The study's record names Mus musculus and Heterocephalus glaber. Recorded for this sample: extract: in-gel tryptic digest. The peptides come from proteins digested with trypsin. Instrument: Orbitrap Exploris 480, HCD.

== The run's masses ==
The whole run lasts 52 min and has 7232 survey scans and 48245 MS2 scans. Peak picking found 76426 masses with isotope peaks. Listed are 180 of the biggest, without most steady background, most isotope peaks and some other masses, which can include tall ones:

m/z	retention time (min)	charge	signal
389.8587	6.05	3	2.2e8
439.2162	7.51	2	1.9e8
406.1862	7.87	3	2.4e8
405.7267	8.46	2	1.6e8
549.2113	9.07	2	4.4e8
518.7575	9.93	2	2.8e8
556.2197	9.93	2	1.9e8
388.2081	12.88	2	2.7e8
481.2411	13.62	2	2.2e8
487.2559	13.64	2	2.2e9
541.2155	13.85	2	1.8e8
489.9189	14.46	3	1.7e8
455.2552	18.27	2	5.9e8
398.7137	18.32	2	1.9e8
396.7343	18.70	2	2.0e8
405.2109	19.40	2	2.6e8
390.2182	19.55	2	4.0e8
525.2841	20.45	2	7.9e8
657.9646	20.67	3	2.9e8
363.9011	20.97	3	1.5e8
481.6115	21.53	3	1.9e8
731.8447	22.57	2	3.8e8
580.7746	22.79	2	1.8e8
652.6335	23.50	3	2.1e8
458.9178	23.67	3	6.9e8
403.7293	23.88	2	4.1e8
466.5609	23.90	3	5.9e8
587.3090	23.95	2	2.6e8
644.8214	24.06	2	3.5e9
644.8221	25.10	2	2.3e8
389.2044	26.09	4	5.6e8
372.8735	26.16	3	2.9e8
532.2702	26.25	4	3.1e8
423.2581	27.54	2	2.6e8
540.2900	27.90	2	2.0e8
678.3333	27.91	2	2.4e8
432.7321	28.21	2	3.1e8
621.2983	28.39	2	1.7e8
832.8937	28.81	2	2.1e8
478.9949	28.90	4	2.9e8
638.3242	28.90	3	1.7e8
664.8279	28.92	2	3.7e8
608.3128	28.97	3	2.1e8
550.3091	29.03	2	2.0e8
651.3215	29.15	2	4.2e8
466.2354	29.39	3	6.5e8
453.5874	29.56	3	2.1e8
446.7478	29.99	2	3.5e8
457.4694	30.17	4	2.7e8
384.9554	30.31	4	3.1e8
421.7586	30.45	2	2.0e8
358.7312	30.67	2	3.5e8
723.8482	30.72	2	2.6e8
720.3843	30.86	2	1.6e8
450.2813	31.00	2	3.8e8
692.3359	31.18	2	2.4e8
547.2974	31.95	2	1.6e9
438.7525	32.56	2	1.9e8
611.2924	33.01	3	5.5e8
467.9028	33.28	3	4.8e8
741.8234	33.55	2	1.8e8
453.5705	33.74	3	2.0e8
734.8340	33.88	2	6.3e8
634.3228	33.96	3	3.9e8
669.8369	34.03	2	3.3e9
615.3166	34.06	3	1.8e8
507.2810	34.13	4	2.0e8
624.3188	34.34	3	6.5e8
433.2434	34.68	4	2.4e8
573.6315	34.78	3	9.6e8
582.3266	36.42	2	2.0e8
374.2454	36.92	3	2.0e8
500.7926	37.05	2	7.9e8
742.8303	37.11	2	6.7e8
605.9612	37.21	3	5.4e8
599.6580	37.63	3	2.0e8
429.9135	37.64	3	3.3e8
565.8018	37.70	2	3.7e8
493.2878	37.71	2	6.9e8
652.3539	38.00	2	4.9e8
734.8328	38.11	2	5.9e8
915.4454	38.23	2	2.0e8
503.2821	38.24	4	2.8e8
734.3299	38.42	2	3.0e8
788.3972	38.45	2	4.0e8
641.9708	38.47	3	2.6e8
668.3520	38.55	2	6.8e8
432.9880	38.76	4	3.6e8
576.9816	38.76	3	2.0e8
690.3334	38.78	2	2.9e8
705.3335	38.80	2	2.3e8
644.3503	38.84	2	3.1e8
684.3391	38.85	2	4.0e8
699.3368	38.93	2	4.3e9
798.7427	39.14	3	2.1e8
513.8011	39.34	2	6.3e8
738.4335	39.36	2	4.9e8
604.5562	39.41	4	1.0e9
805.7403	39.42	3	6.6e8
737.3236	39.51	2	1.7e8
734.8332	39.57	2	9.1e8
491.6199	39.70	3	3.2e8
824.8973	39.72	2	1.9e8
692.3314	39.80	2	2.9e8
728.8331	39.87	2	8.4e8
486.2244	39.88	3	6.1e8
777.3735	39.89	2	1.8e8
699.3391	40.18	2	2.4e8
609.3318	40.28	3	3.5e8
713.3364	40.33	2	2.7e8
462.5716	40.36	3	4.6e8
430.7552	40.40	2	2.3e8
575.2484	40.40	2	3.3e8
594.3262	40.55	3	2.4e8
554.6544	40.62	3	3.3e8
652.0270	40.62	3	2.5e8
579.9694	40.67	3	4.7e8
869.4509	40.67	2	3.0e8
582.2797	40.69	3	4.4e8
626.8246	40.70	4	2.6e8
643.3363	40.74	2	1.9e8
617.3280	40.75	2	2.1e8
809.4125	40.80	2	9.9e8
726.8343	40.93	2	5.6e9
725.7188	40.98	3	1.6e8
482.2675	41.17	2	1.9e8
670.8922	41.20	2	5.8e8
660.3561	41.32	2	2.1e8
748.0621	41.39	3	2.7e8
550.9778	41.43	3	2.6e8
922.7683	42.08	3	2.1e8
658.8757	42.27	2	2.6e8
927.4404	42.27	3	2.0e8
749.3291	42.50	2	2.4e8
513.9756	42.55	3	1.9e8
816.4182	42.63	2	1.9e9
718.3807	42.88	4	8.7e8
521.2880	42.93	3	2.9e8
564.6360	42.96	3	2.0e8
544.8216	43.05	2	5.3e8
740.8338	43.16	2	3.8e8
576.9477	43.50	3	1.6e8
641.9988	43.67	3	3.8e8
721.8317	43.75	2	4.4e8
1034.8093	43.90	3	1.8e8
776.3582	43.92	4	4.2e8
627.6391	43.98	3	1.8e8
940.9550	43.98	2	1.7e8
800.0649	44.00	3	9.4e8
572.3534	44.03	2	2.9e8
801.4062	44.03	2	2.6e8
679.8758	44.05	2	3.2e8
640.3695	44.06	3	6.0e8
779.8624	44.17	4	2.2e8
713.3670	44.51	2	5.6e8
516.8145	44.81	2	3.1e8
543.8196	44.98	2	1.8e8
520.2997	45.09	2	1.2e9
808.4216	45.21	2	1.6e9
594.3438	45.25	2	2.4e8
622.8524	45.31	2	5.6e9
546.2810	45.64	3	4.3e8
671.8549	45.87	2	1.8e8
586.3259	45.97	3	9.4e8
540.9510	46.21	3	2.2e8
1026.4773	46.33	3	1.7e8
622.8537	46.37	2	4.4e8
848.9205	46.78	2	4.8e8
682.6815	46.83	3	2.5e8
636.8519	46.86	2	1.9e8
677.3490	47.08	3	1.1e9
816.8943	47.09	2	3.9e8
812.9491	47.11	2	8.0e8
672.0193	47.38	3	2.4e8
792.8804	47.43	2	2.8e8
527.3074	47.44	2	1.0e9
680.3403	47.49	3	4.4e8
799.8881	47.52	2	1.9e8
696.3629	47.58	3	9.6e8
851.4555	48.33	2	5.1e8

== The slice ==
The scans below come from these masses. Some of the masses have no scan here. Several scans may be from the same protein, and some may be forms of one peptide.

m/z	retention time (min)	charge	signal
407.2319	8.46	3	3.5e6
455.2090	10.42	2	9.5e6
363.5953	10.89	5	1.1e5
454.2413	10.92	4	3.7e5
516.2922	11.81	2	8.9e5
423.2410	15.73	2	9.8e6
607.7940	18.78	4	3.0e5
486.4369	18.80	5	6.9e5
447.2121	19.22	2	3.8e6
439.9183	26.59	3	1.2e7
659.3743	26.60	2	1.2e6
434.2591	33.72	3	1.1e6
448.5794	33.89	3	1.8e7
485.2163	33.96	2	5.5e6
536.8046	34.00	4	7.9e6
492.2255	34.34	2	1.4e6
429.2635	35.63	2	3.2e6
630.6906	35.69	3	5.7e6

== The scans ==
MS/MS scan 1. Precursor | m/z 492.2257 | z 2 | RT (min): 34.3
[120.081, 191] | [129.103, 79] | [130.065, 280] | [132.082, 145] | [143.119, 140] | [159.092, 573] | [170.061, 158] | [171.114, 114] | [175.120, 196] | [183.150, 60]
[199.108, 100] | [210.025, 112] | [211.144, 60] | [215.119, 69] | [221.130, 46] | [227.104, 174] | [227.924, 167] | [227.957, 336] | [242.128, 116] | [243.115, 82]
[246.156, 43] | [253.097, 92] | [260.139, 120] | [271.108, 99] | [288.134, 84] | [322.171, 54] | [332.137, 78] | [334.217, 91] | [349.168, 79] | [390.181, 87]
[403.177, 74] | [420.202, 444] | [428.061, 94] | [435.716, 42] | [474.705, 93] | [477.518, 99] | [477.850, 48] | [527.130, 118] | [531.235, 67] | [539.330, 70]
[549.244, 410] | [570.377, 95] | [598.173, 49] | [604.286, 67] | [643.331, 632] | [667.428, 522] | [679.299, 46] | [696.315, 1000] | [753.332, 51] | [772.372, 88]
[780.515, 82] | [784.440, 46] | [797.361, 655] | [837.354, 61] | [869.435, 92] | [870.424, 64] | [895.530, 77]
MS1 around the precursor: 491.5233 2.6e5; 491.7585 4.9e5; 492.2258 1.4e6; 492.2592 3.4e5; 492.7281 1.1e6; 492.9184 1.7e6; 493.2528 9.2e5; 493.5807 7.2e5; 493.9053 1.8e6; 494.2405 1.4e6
Peak identities:
120.081 → imm. F
159.092 → imm. W
175.120 → y1
260.139 → a2
288.134 → b2
332.137 → y2-NH3
349.168 → y2
390.181 → y6-H2O++
403.177 → y3-NH3
420.202 → y3
531.235 → y4-H2O
549.244 → y4
696.315 → y5
797.361 → y6
Ranking:
#1 WTFEAC[Propionamide]R [75%]
From: Neuronal pentraxin-1 (Nptx1, Q62443, Mus musculus), if the peptide is right

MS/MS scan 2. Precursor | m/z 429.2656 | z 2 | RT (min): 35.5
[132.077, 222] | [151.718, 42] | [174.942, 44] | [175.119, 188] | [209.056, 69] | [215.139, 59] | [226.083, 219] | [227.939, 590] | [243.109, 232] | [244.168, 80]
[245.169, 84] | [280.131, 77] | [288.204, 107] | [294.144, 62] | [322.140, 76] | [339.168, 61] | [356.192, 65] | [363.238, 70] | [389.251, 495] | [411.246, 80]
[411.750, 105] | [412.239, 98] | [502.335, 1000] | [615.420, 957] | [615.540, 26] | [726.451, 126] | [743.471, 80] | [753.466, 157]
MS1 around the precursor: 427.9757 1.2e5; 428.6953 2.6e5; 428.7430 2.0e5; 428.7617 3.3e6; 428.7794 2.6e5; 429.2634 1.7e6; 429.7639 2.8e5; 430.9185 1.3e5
Peak identities:
175.119 → y1
215.139 → internal LT
226.083 → b2-NH3
243.109 → b2
288.204 → y2
339.168 → b3-NH3
356.192 → b3
363.238 → y6-H2O++
389.251 → y3
502.335 → y4
615.420 → y5
726.451 → y6-NH3
743.471 → y6
Ranking:
#1 NQLLTLR [99%]
From: Tubulin-specific chaperone E (TBCE, A0A0P6JWI9, Heterocephalus glaber)

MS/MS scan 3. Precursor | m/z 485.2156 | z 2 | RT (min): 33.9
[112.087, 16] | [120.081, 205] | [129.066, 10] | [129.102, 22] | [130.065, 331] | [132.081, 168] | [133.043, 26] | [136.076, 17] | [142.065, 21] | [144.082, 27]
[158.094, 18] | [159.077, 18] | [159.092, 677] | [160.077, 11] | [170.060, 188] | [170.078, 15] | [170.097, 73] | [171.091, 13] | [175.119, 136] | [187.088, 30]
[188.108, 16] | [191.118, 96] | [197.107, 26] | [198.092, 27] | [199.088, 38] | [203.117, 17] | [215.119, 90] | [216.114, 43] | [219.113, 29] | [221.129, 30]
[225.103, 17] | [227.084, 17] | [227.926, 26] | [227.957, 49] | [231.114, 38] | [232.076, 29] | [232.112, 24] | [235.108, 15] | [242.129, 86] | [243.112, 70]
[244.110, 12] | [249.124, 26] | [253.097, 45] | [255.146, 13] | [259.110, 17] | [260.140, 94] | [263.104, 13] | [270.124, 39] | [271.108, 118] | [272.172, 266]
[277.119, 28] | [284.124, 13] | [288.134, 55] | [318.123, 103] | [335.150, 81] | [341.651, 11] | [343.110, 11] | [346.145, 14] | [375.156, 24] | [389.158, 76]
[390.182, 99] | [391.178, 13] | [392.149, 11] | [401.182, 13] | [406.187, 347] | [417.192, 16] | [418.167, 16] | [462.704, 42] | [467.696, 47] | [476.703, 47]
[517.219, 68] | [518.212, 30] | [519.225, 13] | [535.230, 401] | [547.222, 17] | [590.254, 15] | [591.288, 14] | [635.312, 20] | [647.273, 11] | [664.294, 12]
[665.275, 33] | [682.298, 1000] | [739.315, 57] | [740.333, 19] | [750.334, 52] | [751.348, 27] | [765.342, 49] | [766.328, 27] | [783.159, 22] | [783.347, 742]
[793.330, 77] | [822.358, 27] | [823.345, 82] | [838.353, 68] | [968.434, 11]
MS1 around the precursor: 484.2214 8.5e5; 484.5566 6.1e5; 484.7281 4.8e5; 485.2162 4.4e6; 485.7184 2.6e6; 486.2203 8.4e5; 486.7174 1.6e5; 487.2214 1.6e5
Peak identities:
112.087 → imm. R-NH3
120.081 → imm. F
133.043 → imm. C(cam)
158.094 → y1-NH3
159.092 → imm. W
175.119 → y1
221.129 → internal TF-CO
231.114 → internal TF-H2O
232.076 → internal AC[Carbamidomethyl]
249.124 → internal TF
259.110 → y4-H2O++
260.140 → a2
270.124 → b2-H2O
277.119 → internal FE
288.134 → b2
318.123 → y2-NH3
335.150 → y2
341.651 → y5++
389.158 → y3-NH3
406.187 → y3
417.192 → b3-H2O
476.703 → p-NH3++
517.219 → y4-H2O
535.230 → y4
664.294 → y5-H2O
665.275 → y5-NH3
682.298 → y5
765.342 → y6-H2O
783.347 → y6
Ranking:
#1 WTFEAC[Carbamidomethyl]R [99%]
From: Neuronal pentraxin-1 (Nptx1, Q62443, Mus musculus)

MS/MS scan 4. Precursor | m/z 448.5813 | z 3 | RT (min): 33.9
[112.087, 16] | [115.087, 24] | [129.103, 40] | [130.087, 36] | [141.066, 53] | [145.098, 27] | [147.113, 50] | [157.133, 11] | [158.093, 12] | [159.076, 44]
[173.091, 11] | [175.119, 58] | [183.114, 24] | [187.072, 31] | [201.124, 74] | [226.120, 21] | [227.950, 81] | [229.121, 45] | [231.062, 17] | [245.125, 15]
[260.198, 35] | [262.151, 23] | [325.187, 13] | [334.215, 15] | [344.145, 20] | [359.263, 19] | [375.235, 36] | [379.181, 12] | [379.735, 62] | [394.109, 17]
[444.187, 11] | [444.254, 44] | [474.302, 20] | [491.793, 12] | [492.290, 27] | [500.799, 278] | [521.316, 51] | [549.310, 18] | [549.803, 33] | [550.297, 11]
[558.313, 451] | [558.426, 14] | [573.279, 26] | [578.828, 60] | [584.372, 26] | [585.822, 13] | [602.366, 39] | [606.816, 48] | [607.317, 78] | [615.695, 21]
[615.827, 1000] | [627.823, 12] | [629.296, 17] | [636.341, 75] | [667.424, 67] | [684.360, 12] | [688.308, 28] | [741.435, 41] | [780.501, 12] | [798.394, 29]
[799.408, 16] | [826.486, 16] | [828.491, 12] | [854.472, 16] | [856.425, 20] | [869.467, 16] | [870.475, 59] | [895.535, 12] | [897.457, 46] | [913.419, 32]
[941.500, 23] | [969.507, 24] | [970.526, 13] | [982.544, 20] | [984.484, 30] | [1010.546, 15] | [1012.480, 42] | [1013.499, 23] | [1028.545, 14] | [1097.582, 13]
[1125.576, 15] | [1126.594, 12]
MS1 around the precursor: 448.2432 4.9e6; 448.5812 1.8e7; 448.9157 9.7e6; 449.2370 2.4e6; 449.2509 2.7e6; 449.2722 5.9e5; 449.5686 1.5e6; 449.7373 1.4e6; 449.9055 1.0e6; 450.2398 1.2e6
Peak identities:
112.087 → imm. R-NH3
158.093 → y1-NH3
175.119 → y1
201.124 → a2
229.121 → b2
231.062 → internal DD
245.125 → y2-NH3
262.151 → y2
344.145 → b3
375.235 → y3
379.735 → y6++
444.254 → y7++
474.302 → y4
491.793 → y8-H2O++
492.290 → y8-NH3++
500.799 → y8++
549.310 → y9-H2O++
549.803 → y9-NH3++
558.313 → y9++
602.366 → y5
606.816 → y10-H2O++
607.317 → y10-NH3++
615.827 → y10++
741.435 → y6-NH3
870.475 → y7-NH3
941.500 → a8
969.507 → b8
Ranking:
#1 IDDLERQVLSR [99%]
From: Neuronal pentraxin-1 (Nptx1, Q62443, Mus musculus)

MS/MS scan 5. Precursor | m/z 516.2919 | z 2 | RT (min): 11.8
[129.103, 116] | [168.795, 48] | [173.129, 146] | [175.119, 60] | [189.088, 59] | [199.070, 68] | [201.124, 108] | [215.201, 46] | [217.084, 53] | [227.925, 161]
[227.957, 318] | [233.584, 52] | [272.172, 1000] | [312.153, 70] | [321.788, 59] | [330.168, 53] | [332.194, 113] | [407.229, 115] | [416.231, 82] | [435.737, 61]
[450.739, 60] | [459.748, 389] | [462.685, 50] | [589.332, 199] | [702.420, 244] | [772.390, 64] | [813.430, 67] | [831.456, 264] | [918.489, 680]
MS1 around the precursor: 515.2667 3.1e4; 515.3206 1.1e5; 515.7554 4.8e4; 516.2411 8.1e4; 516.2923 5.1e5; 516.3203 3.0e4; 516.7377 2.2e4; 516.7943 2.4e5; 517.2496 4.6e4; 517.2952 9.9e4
Peak identities:
129.103 → y1-H2O
173.129 → a2
189.088 → internal SE-CO
199.070 → internal SE-H2O
201.124 → b2
217.084 → internal SE
312.153 → b3-H2O
330.168 → b3
332.194 → y3
407.229 → y7-H2O++
416.231 → y7++
450.739 → y8-H2O++
459.748 → y8++
589.332 → y5
702.420 → y6
831.456 → y7
918.489 → y8
Ranking:
#1 ISELEKGQK [98%]
From: Neuronal pentraxin-1 (Nptx1, Q62443, Mus musculus)

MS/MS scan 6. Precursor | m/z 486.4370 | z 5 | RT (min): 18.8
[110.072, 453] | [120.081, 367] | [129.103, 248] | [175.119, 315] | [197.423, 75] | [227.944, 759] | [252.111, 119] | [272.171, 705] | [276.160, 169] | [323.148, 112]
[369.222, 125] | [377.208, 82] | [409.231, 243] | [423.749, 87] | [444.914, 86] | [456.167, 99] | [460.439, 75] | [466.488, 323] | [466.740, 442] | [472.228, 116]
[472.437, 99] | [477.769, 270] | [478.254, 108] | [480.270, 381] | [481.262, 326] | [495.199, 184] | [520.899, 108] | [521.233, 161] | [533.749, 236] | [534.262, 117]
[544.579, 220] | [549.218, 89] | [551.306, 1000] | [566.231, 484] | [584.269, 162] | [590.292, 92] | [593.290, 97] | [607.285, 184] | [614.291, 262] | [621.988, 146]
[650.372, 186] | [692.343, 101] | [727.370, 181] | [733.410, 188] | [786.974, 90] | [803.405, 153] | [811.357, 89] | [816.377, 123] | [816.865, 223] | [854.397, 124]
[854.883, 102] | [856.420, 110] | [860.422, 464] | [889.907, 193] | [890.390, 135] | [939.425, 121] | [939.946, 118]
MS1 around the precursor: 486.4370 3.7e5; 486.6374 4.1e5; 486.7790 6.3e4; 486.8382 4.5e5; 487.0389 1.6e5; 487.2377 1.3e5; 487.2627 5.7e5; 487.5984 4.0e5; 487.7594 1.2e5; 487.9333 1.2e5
Peak identities:
110.072 → imm. H
120.081 → imm. F
175.119 → y1
252.111 → internal GGH
272.171 → y2
276.160 → y5++
323.148 → b4
409.231 → y3
472.228 → y21^5
480.270 → y4
544.579 → b15+++
551.306 → y5
566.231 → b6
650.372 → y6
816.377 → b15++
889.907 → b16++
939.425 → b17++
Ranking:
#1 AGGHQDPDKNRPNEDFVAAHPR [90%]
From: Tubulin-specific chaperone E (TBCE, A0A0P6JWI9, Heterocephalus glaber)
Looks chimeric with: RAQEELEKVTEK, charge 3, m/z 487.26; its peaks: b5 614.291, b6 727.370, y6 733.410, b7 856.420

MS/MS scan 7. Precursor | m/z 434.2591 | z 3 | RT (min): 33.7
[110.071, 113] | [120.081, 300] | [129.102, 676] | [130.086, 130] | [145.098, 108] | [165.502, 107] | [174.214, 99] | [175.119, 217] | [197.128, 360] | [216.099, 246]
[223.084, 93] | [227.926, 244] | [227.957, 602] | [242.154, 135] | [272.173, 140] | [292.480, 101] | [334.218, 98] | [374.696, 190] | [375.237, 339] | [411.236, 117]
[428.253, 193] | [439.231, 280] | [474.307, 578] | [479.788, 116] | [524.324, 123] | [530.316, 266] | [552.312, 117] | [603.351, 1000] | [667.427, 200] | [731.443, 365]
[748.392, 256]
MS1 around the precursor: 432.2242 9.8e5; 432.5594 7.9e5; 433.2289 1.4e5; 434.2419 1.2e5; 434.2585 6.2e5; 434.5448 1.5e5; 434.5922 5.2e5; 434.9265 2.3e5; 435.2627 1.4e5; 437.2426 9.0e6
Peak identities:
175.119 → y1
216.099 → internal TN
242.154 → b2
375.237 → y3
428.253 → p-H2O+++
439.231 → b4-H2O
474.307 → y4
479.788 → y8++
530.316 → y9++
552.312 → b5-H2O
603.351 → y5
731.443 → y6
Ranking:
#1 QLTNLKEVSLR [99%]
From: Tubulin-specific chaperone E (TBCE, A0A0P6JWI9, Heterocephalus glaber)

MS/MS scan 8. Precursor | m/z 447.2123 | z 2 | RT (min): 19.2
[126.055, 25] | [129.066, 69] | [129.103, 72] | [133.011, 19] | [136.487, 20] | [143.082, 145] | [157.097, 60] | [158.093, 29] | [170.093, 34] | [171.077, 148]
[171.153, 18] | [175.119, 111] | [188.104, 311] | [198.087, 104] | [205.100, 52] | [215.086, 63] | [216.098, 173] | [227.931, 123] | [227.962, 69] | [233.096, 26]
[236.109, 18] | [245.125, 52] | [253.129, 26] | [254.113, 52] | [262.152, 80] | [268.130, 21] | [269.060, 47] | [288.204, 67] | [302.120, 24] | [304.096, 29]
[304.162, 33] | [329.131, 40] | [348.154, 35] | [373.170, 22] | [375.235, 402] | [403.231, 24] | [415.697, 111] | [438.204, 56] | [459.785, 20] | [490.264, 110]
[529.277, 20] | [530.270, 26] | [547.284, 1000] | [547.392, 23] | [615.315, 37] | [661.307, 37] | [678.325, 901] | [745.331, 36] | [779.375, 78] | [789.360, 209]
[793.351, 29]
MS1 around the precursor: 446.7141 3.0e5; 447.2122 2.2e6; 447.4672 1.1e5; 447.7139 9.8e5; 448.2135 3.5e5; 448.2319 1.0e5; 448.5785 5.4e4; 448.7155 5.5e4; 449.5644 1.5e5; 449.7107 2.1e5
Peak identities:
158.093 → y1-NH3
175.119 → y1
188.104 → a2
198.087 → b2-H2O
205.100 → internal TM-CO
215.086 → internal TM-H2O
216.098 → b2
233.096 → internal TM
245.125 → y2-NH3
262.152 → y2
304.096 → internal MGD
329.131 → b3-H2O
373.170 → internal GDLS
375.235 → y3
438.204 → p-H2O++
490.264 → y4
529.277 → y5-H2O
547.284 → y5
678.325 → y6
779.375 → y7
Ranking:
#1 NTMGDLSR [99%]
From: Neuronal pentraxin-1 (Nptx1, Q62443, Mus musculus)

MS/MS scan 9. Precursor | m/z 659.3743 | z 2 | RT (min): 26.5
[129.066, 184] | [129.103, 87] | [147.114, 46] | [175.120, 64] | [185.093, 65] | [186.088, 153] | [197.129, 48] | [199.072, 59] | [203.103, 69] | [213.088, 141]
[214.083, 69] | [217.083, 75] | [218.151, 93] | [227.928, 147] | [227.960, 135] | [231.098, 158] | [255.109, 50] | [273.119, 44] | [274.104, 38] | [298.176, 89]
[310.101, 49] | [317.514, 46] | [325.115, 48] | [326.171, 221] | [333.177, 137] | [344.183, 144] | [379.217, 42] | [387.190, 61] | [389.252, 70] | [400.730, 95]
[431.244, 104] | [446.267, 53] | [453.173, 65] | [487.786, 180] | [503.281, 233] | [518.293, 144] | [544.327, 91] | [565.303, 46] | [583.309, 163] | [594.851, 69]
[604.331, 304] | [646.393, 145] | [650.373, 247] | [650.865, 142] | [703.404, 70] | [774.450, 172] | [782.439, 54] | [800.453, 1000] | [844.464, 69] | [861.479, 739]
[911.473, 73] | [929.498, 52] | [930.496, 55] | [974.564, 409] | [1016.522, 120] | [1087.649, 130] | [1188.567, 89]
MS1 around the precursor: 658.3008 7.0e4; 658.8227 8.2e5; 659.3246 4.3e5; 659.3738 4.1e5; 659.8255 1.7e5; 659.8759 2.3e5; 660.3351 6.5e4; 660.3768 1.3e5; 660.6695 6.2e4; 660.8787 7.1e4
Peak identities:
175.120 → y1
203.103 → a2
213.088 → b2-H2O
231.098 → b2
326.171 → b3-H2O
344.183 → b3
379.217 → y6-NH3++
389.252 → y3
400.730 → b7++
431.244 → y7++
487.786 → y8++
518.293 → y4
544.327 → y9++
594.851 → y10++
646.393 → y5
650.373 → p-H2O++
650.865 → p-NH3++
774.450 → y6
782.439 → b7-H2O
800.453 → b7
861.479 → y7
929.498 → b8
930.496 → b8 13C
974.564 → y8
1087.649 → y9
Ranking:
#1 ETILSQKETIR [99%]
From: Neuronal pentraxin-1 (Nptx1, Q62443, Mus musculus)

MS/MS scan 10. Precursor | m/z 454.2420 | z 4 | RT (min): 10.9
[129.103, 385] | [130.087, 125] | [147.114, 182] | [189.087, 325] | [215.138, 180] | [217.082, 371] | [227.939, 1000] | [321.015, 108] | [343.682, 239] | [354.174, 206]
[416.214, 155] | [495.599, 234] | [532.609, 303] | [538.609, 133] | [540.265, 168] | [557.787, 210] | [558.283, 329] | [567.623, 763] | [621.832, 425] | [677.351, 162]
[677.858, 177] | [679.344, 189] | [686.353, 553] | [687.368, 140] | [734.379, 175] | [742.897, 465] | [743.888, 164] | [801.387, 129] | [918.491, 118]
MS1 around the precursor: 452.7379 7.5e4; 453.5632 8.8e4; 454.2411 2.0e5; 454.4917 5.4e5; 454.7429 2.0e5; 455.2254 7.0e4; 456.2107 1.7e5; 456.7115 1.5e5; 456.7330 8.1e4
Peak identities:
129.103 → y1-H2O
130.087 → y1-NH3
147.114 → y1
189.087 → internal SE-CO
217.082 → internal SE
343.682 → y6++
416.214 → y4
495.599 → y13+++
538.609 → y14+++
557.787 → y10++
567.623 → y15+++
621.832 → b11++
677.351 → y12-H2O++
677.858 → y12-H2O++ 13C
686.353 → y6
734.379 → y13-NH3++
742.897 → y13++
801.387 → y7
Ranking:
#1 ISELEKGQKDNRPGDK [99%]
From: Neuronal pentraxin-1 (Nptx1, Q62443, Mus musculus)

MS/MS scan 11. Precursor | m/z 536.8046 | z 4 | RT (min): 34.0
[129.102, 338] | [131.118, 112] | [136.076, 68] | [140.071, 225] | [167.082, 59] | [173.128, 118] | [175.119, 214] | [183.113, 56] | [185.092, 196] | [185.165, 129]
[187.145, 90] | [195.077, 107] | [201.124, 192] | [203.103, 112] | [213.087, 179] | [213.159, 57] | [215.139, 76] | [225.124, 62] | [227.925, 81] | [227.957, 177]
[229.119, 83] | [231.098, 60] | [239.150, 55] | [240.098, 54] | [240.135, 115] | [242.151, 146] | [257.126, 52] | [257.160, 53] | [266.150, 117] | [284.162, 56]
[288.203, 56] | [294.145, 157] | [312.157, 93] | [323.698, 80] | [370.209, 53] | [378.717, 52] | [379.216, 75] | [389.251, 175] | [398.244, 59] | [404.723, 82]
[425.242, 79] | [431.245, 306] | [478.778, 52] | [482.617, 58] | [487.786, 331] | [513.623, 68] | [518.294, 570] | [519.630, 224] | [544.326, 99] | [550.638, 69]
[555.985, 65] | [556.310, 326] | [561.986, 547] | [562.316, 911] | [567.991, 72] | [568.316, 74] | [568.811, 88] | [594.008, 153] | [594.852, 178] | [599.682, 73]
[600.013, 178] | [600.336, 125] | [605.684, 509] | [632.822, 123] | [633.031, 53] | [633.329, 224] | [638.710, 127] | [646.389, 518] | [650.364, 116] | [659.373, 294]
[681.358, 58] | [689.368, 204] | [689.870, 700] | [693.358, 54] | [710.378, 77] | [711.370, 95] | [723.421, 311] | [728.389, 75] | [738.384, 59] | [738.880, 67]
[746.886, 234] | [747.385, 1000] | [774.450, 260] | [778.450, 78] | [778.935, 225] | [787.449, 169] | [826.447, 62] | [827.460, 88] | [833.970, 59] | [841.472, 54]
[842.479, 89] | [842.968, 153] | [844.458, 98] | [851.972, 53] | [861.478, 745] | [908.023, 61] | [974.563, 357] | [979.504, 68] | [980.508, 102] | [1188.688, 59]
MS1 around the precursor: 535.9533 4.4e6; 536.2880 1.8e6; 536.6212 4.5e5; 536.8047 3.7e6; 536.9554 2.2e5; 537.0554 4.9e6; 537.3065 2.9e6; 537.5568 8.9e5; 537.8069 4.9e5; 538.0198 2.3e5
Against scan 9, the neutral mass is about 826.46 Da heavier. Recurring here: scan 9's y5, y6, y7, y7++, y8, y8++, y9++ and y10++.
Peak identities:
173.128 → internal TV-CO
175.119 → y1
183.113 → internal TV-H2O
185.165 → internal VL-CO
187.145 → internal TI-CO
201.124 → internal TV
203.103 → a2
213.087 → b2-H2O
213.159 → internal VL
215.139 → internal TI
231.098 → b2
242.151 → internal LQ
257.126 → internal QQ
257.160 → internal QK
288.203 → y2
312.157 → b3-H2O
323.698 → y5++
370.209 → internal LQQ
379.216 → y6-NH3++
389.251 → y3
425.242 → b4-H2O
431.245 → y7++
478.778 → y8-H2O++
482.617 → y12+++
487.786 → y8++
518.294 → y4
544.326 → y9++
567.991 → y14+++
594.852 → y10++
605.684 → y15+++
638.710 → y16+++
646.389 → y5
650.364 → y11-H2O++
659.373 → y11++
681.358 → b6-H2O
723.421 → y12++
774.450 → y6
778.450 → y13-H2O++
778.935 → y13-NH3++
787.449 → y13++
827.460 → b7
842.479 → y14-H2O++
842.968 → y14-NH3++
844.458 → y7-NH3
861.478 → y7
908.023 → y15++
974.563 → y8
1188.688 → y10
Ranking:
#1 ETVLQQKETILSQKETIR [99%]
From: Neuronal pentraxin-1 (Nptx1, Q62443, Mus musculus)

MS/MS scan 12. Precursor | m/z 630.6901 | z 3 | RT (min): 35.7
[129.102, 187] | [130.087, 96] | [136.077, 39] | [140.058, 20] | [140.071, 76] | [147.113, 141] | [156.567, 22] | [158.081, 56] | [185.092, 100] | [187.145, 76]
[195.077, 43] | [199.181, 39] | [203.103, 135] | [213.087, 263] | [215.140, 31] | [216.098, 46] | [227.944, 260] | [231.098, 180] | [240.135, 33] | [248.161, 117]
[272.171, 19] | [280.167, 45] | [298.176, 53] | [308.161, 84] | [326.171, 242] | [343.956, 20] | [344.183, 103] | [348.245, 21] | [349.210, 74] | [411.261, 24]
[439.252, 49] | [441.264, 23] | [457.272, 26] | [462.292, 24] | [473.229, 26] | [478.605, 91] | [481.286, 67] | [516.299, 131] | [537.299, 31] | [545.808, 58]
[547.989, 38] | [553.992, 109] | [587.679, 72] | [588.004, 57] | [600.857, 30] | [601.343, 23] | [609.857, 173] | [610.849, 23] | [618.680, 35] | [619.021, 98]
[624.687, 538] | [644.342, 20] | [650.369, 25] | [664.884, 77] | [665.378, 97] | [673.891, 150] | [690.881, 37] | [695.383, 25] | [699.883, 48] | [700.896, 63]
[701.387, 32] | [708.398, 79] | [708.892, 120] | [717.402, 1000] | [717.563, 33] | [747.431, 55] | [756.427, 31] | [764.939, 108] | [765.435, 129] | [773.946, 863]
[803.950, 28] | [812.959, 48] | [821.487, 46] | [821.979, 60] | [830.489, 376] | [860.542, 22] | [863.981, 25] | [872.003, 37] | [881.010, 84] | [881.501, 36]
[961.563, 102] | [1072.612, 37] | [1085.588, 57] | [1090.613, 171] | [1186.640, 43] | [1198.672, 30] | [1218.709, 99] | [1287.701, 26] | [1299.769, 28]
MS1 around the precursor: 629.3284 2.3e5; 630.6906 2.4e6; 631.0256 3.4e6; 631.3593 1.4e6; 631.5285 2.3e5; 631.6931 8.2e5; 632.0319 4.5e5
Against scan 9, this peptide measures about 572.31 Da heavier. Shared peaks include that scan's b2 and b3. Shifted by that mass, divided by the ion's charge: that scan's y1 to 747.431 (y6 here), y3 to 961.563 (y8 here), y4 to 1090.613 (y9 here), y5 to 1218.709 (y10 here), y7++ to 717.402 (y12++ here).
Peak identities:
129.102 → y1-H2O
130.087 → y1-NH3
147.113 → y1
187.145 → internal TI-CO
203.103 → a2
213.087 → b2-H2O
215.140 → internal TI
216.098 → internal SQ
231.098 → b2
248.161 → y2
326.171 → b3-H2O
344.183 → b3
349.210 → y3
439.252 → b4-H2O
457.272 → b4
462.292 → y4
481.286 → y8++
516.299 → y13+++
537.299 → y9-NH3++
545.808 → y9++
553.992 → y14+++
587.679 → y15+++
600.857 → y10-H2O++
601.343 → y10-NH3++
609.857 → y10++
624.687 → p-H2O+++
650.369 → b11++
664.884 → y11-H2O++
665.378 → y11-NH3++
673.891 → y11++
708.398 → y12-H2O++
708.892 → y12-NH3++
717.402 → y12++
747.431 → y6
764.939 → y13-H2O++
765.435 → y13-NH3++
773.946 → y13++
812.959 → b14-H2O++
821.487 → y14-H2O++
821.979 → y14-NH3++
830.489 → y14++
872.003 → y15-H2O++
881.010 → y15++
961.563 → y8
1072.612 → y9-H2O
1090.613 → y9
1218.709 → y10
Ranking:
#1 ETILSQKETIRELTTK [99%]
From: Neuronal pentraxin-1 (Nptx1, Q62443, Mus musculus)

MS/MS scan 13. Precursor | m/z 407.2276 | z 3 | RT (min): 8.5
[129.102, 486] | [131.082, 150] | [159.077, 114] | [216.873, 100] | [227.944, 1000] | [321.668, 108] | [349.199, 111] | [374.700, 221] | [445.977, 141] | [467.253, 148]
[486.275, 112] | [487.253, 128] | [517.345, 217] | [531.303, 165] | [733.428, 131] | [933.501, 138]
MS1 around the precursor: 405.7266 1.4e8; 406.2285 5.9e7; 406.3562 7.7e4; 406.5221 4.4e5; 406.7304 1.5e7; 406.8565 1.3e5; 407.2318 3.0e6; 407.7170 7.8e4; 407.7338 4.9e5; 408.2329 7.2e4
Peak identities:
129.102 → y1-H2O
131.082 → a2
159.077 → b2
467.253 → y8++
487.253 → b5
517.345 → y4
531.303 → y9++
733.428 → y6
933.501 → y8
Ranking:
#1 SAKAESETLRK [90%]
From: Platelet-activating factor acetylhydrolase (PLA2G7, A0A0P6JA81, Heterocephalus glaber)

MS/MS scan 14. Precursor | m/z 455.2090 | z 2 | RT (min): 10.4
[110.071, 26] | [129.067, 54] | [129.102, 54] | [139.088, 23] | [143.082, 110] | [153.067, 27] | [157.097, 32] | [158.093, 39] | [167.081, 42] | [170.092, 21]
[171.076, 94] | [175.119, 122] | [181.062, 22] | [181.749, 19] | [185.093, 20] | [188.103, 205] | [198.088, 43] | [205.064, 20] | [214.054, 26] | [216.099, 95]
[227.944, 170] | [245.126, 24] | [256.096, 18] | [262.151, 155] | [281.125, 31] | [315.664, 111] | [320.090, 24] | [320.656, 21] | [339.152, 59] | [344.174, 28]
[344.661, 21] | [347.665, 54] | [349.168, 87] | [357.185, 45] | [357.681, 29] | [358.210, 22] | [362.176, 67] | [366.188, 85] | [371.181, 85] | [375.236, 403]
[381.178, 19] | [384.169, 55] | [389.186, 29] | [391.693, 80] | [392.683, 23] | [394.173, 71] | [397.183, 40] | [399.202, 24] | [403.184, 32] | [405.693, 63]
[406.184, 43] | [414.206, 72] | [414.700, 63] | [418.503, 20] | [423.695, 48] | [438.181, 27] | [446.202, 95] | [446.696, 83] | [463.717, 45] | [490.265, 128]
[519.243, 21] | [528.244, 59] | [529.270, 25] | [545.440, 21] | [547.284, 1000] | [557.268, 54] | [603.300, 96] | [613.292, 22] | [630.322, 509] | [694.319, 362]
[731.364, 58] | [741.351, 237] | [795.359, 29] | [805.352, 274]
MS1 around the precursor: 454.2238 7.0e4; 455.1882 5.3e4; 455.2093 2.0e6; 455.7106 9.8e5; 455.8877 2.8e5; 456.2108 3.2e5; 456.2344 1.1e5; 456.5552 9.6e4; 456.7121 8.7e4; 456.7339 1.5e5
Relative to scan 8, this peptide measures about 15.99 Da heavier. Recurring here: that scan's b2, y1, y2, y3, y4 and y5. Moved by the same mass: that scan's y6 to 694.319.
Peak identities:
158.093 → y1-NH3
175.119 → y1
188.103 → a2
198.088 → b2-H2O
205.064 → internal M[Oxidation]G
216.099 → b2
245.126 → y2-NH3
262.151 → y2
315.664 → y6-CH4SO++
320.090 → internal M[Oxidation]GD
339.152 → y6-NH3++
347.665 → y6++
358.210 → y3-NH3
375.236 → y3
389.186 → y7-H2O++
446.202 → p-H2O++
446.696 → p-NH3++
490.265 → y4
529.270 → y5-H2O
547.284 → y5
630.322 → y6-CH4SO
694.319 → y6
731.364 → y7-CH4SO
Ranking:
#1 NTM[Oxidation]GDLSR [99%]
From: Neuronal pentraxin-1 (Nptx1, Q62443, Mus musculus)

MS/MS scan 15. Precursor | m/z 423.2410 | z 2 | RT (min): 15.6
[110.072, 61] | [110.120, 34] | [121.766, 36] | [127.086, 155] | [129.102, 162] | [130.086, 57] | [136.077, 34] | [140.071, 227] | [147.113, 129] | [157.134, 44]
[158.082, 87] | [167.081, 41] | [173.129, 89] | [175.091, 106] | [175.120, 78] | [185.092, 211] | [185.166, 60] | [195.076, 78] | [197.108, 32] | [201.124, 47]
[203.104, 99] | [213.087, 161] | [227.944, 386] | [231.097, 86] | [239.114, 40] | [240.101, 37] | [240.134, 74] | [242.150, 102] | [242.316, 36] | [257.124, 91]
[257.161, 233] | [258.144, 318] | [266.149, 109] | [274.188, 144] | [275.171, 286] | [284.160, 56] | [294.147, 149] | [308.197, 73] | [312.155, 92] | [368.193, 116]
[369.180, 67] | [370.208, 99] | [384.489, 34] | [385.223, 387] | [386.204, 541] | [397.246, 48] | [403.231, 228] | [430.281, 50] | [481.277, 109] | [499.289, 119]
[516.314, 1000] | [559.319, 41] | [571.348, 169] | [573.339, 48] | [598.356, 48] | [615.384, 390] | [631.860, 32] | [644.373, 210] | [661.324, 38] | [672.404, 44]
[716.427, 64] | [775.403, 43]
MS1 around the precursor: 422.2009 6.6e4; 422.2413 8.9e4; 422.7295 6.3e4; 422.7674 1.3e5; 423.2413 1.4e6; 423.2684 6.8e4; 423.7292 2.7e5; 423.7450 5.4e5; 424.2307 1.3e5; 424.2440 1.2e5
Peak identities:
129.102 → y1-H2O
130.086 → y1-NH3
147.113 → y1
173.129 → internal TV-CO
201.124 → internal TV
203.104 → a2
213.087 → b2-H2O
231.097 → b2
242.150 → internal LQ
257.124 → internal QQ
257.161 → y2-H2O
258.144 → y2-NH3
275.171 → y2
308.197 → y5++
312.155 → b3-H2O
370.208 → internal LQQ
385.223 → y3-H2O
386.204 → y3-NH3
403.231 → y3
499.289 → y4-NH3
516.314 → y4
598.356 → y5-NH3
615.384 → y5
716.427 → y6
Ranking:
#1 ETVLQQK [95%]
From: Neuronal pentraxin-1 (Nptx1, Q62443, Mus musculus)

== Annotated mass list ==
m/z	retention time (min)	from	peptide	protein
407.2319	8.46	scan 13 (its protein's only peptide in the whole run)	SAKAESETLRK	PLA2G7 (rests on one peptide)
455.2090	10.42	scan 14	NTM[Oxidation]GDLSR	Nptx1
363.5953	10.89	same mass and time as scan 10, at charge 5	ISELEKGQKDNRPGDK	Nptx1
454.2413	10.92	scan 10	ISELEKGQKDNRPGDK	Nptx1
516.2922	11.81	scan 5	ISELEKGQK	Nptx1
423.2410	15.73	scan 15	ETVLQQK	Nptx1
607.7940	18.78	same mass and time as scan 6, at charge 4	AGGHQDPDKNRPNEDFVAAHPR	TBCE
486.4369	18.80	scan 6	AGGHQDPDKNRPNEDFVAAHPR	TBCE
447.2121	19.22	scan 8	NTMGDLSR	Nptx1
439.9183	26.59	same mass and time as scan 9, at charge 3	ETILSQKETIR	Nptx1
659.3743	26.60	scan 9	ETILSQKETIR	Nptx1
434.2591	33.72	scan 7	QLTNLKEVSLR	TBCE
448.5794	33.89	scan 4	IDDLERQVLSR	Nptx1
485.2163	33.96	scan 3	WTFEAC[Carbamidomethyl]R	Nptx1
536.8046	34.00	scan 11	ETVLQQKETILSQKETIR	Nptx1
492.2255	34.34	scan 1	WTFEAC[Propionamide]R (uncertain)	Nptx1, if the peptide is right
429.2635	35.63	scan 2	NQLLTLR	TBCE
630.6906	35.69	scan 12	ETILSQKETIRELTTK	Nptx1

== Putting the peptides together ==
- Scans 2, 6 and 7: 3 peptides of Tubulin-specific chaperone E (TBCE, A0A0P6JWI9, Heterocephalus glaber). These scans cover residues 121-131, 393-414 and 440-446 of its 524 residues.
- Scans 3, 4, 5, 8, 9, 10, 11, 12, 14 and 15: 9 peptides of Neuronal pentraxin-1 (Nptx1, Q62443, Mus musculus). These scans cover residues 63-85, 116-123, 170-180, 212-227 and 423-429 of its 432 residues. Scan 1 may belong here too.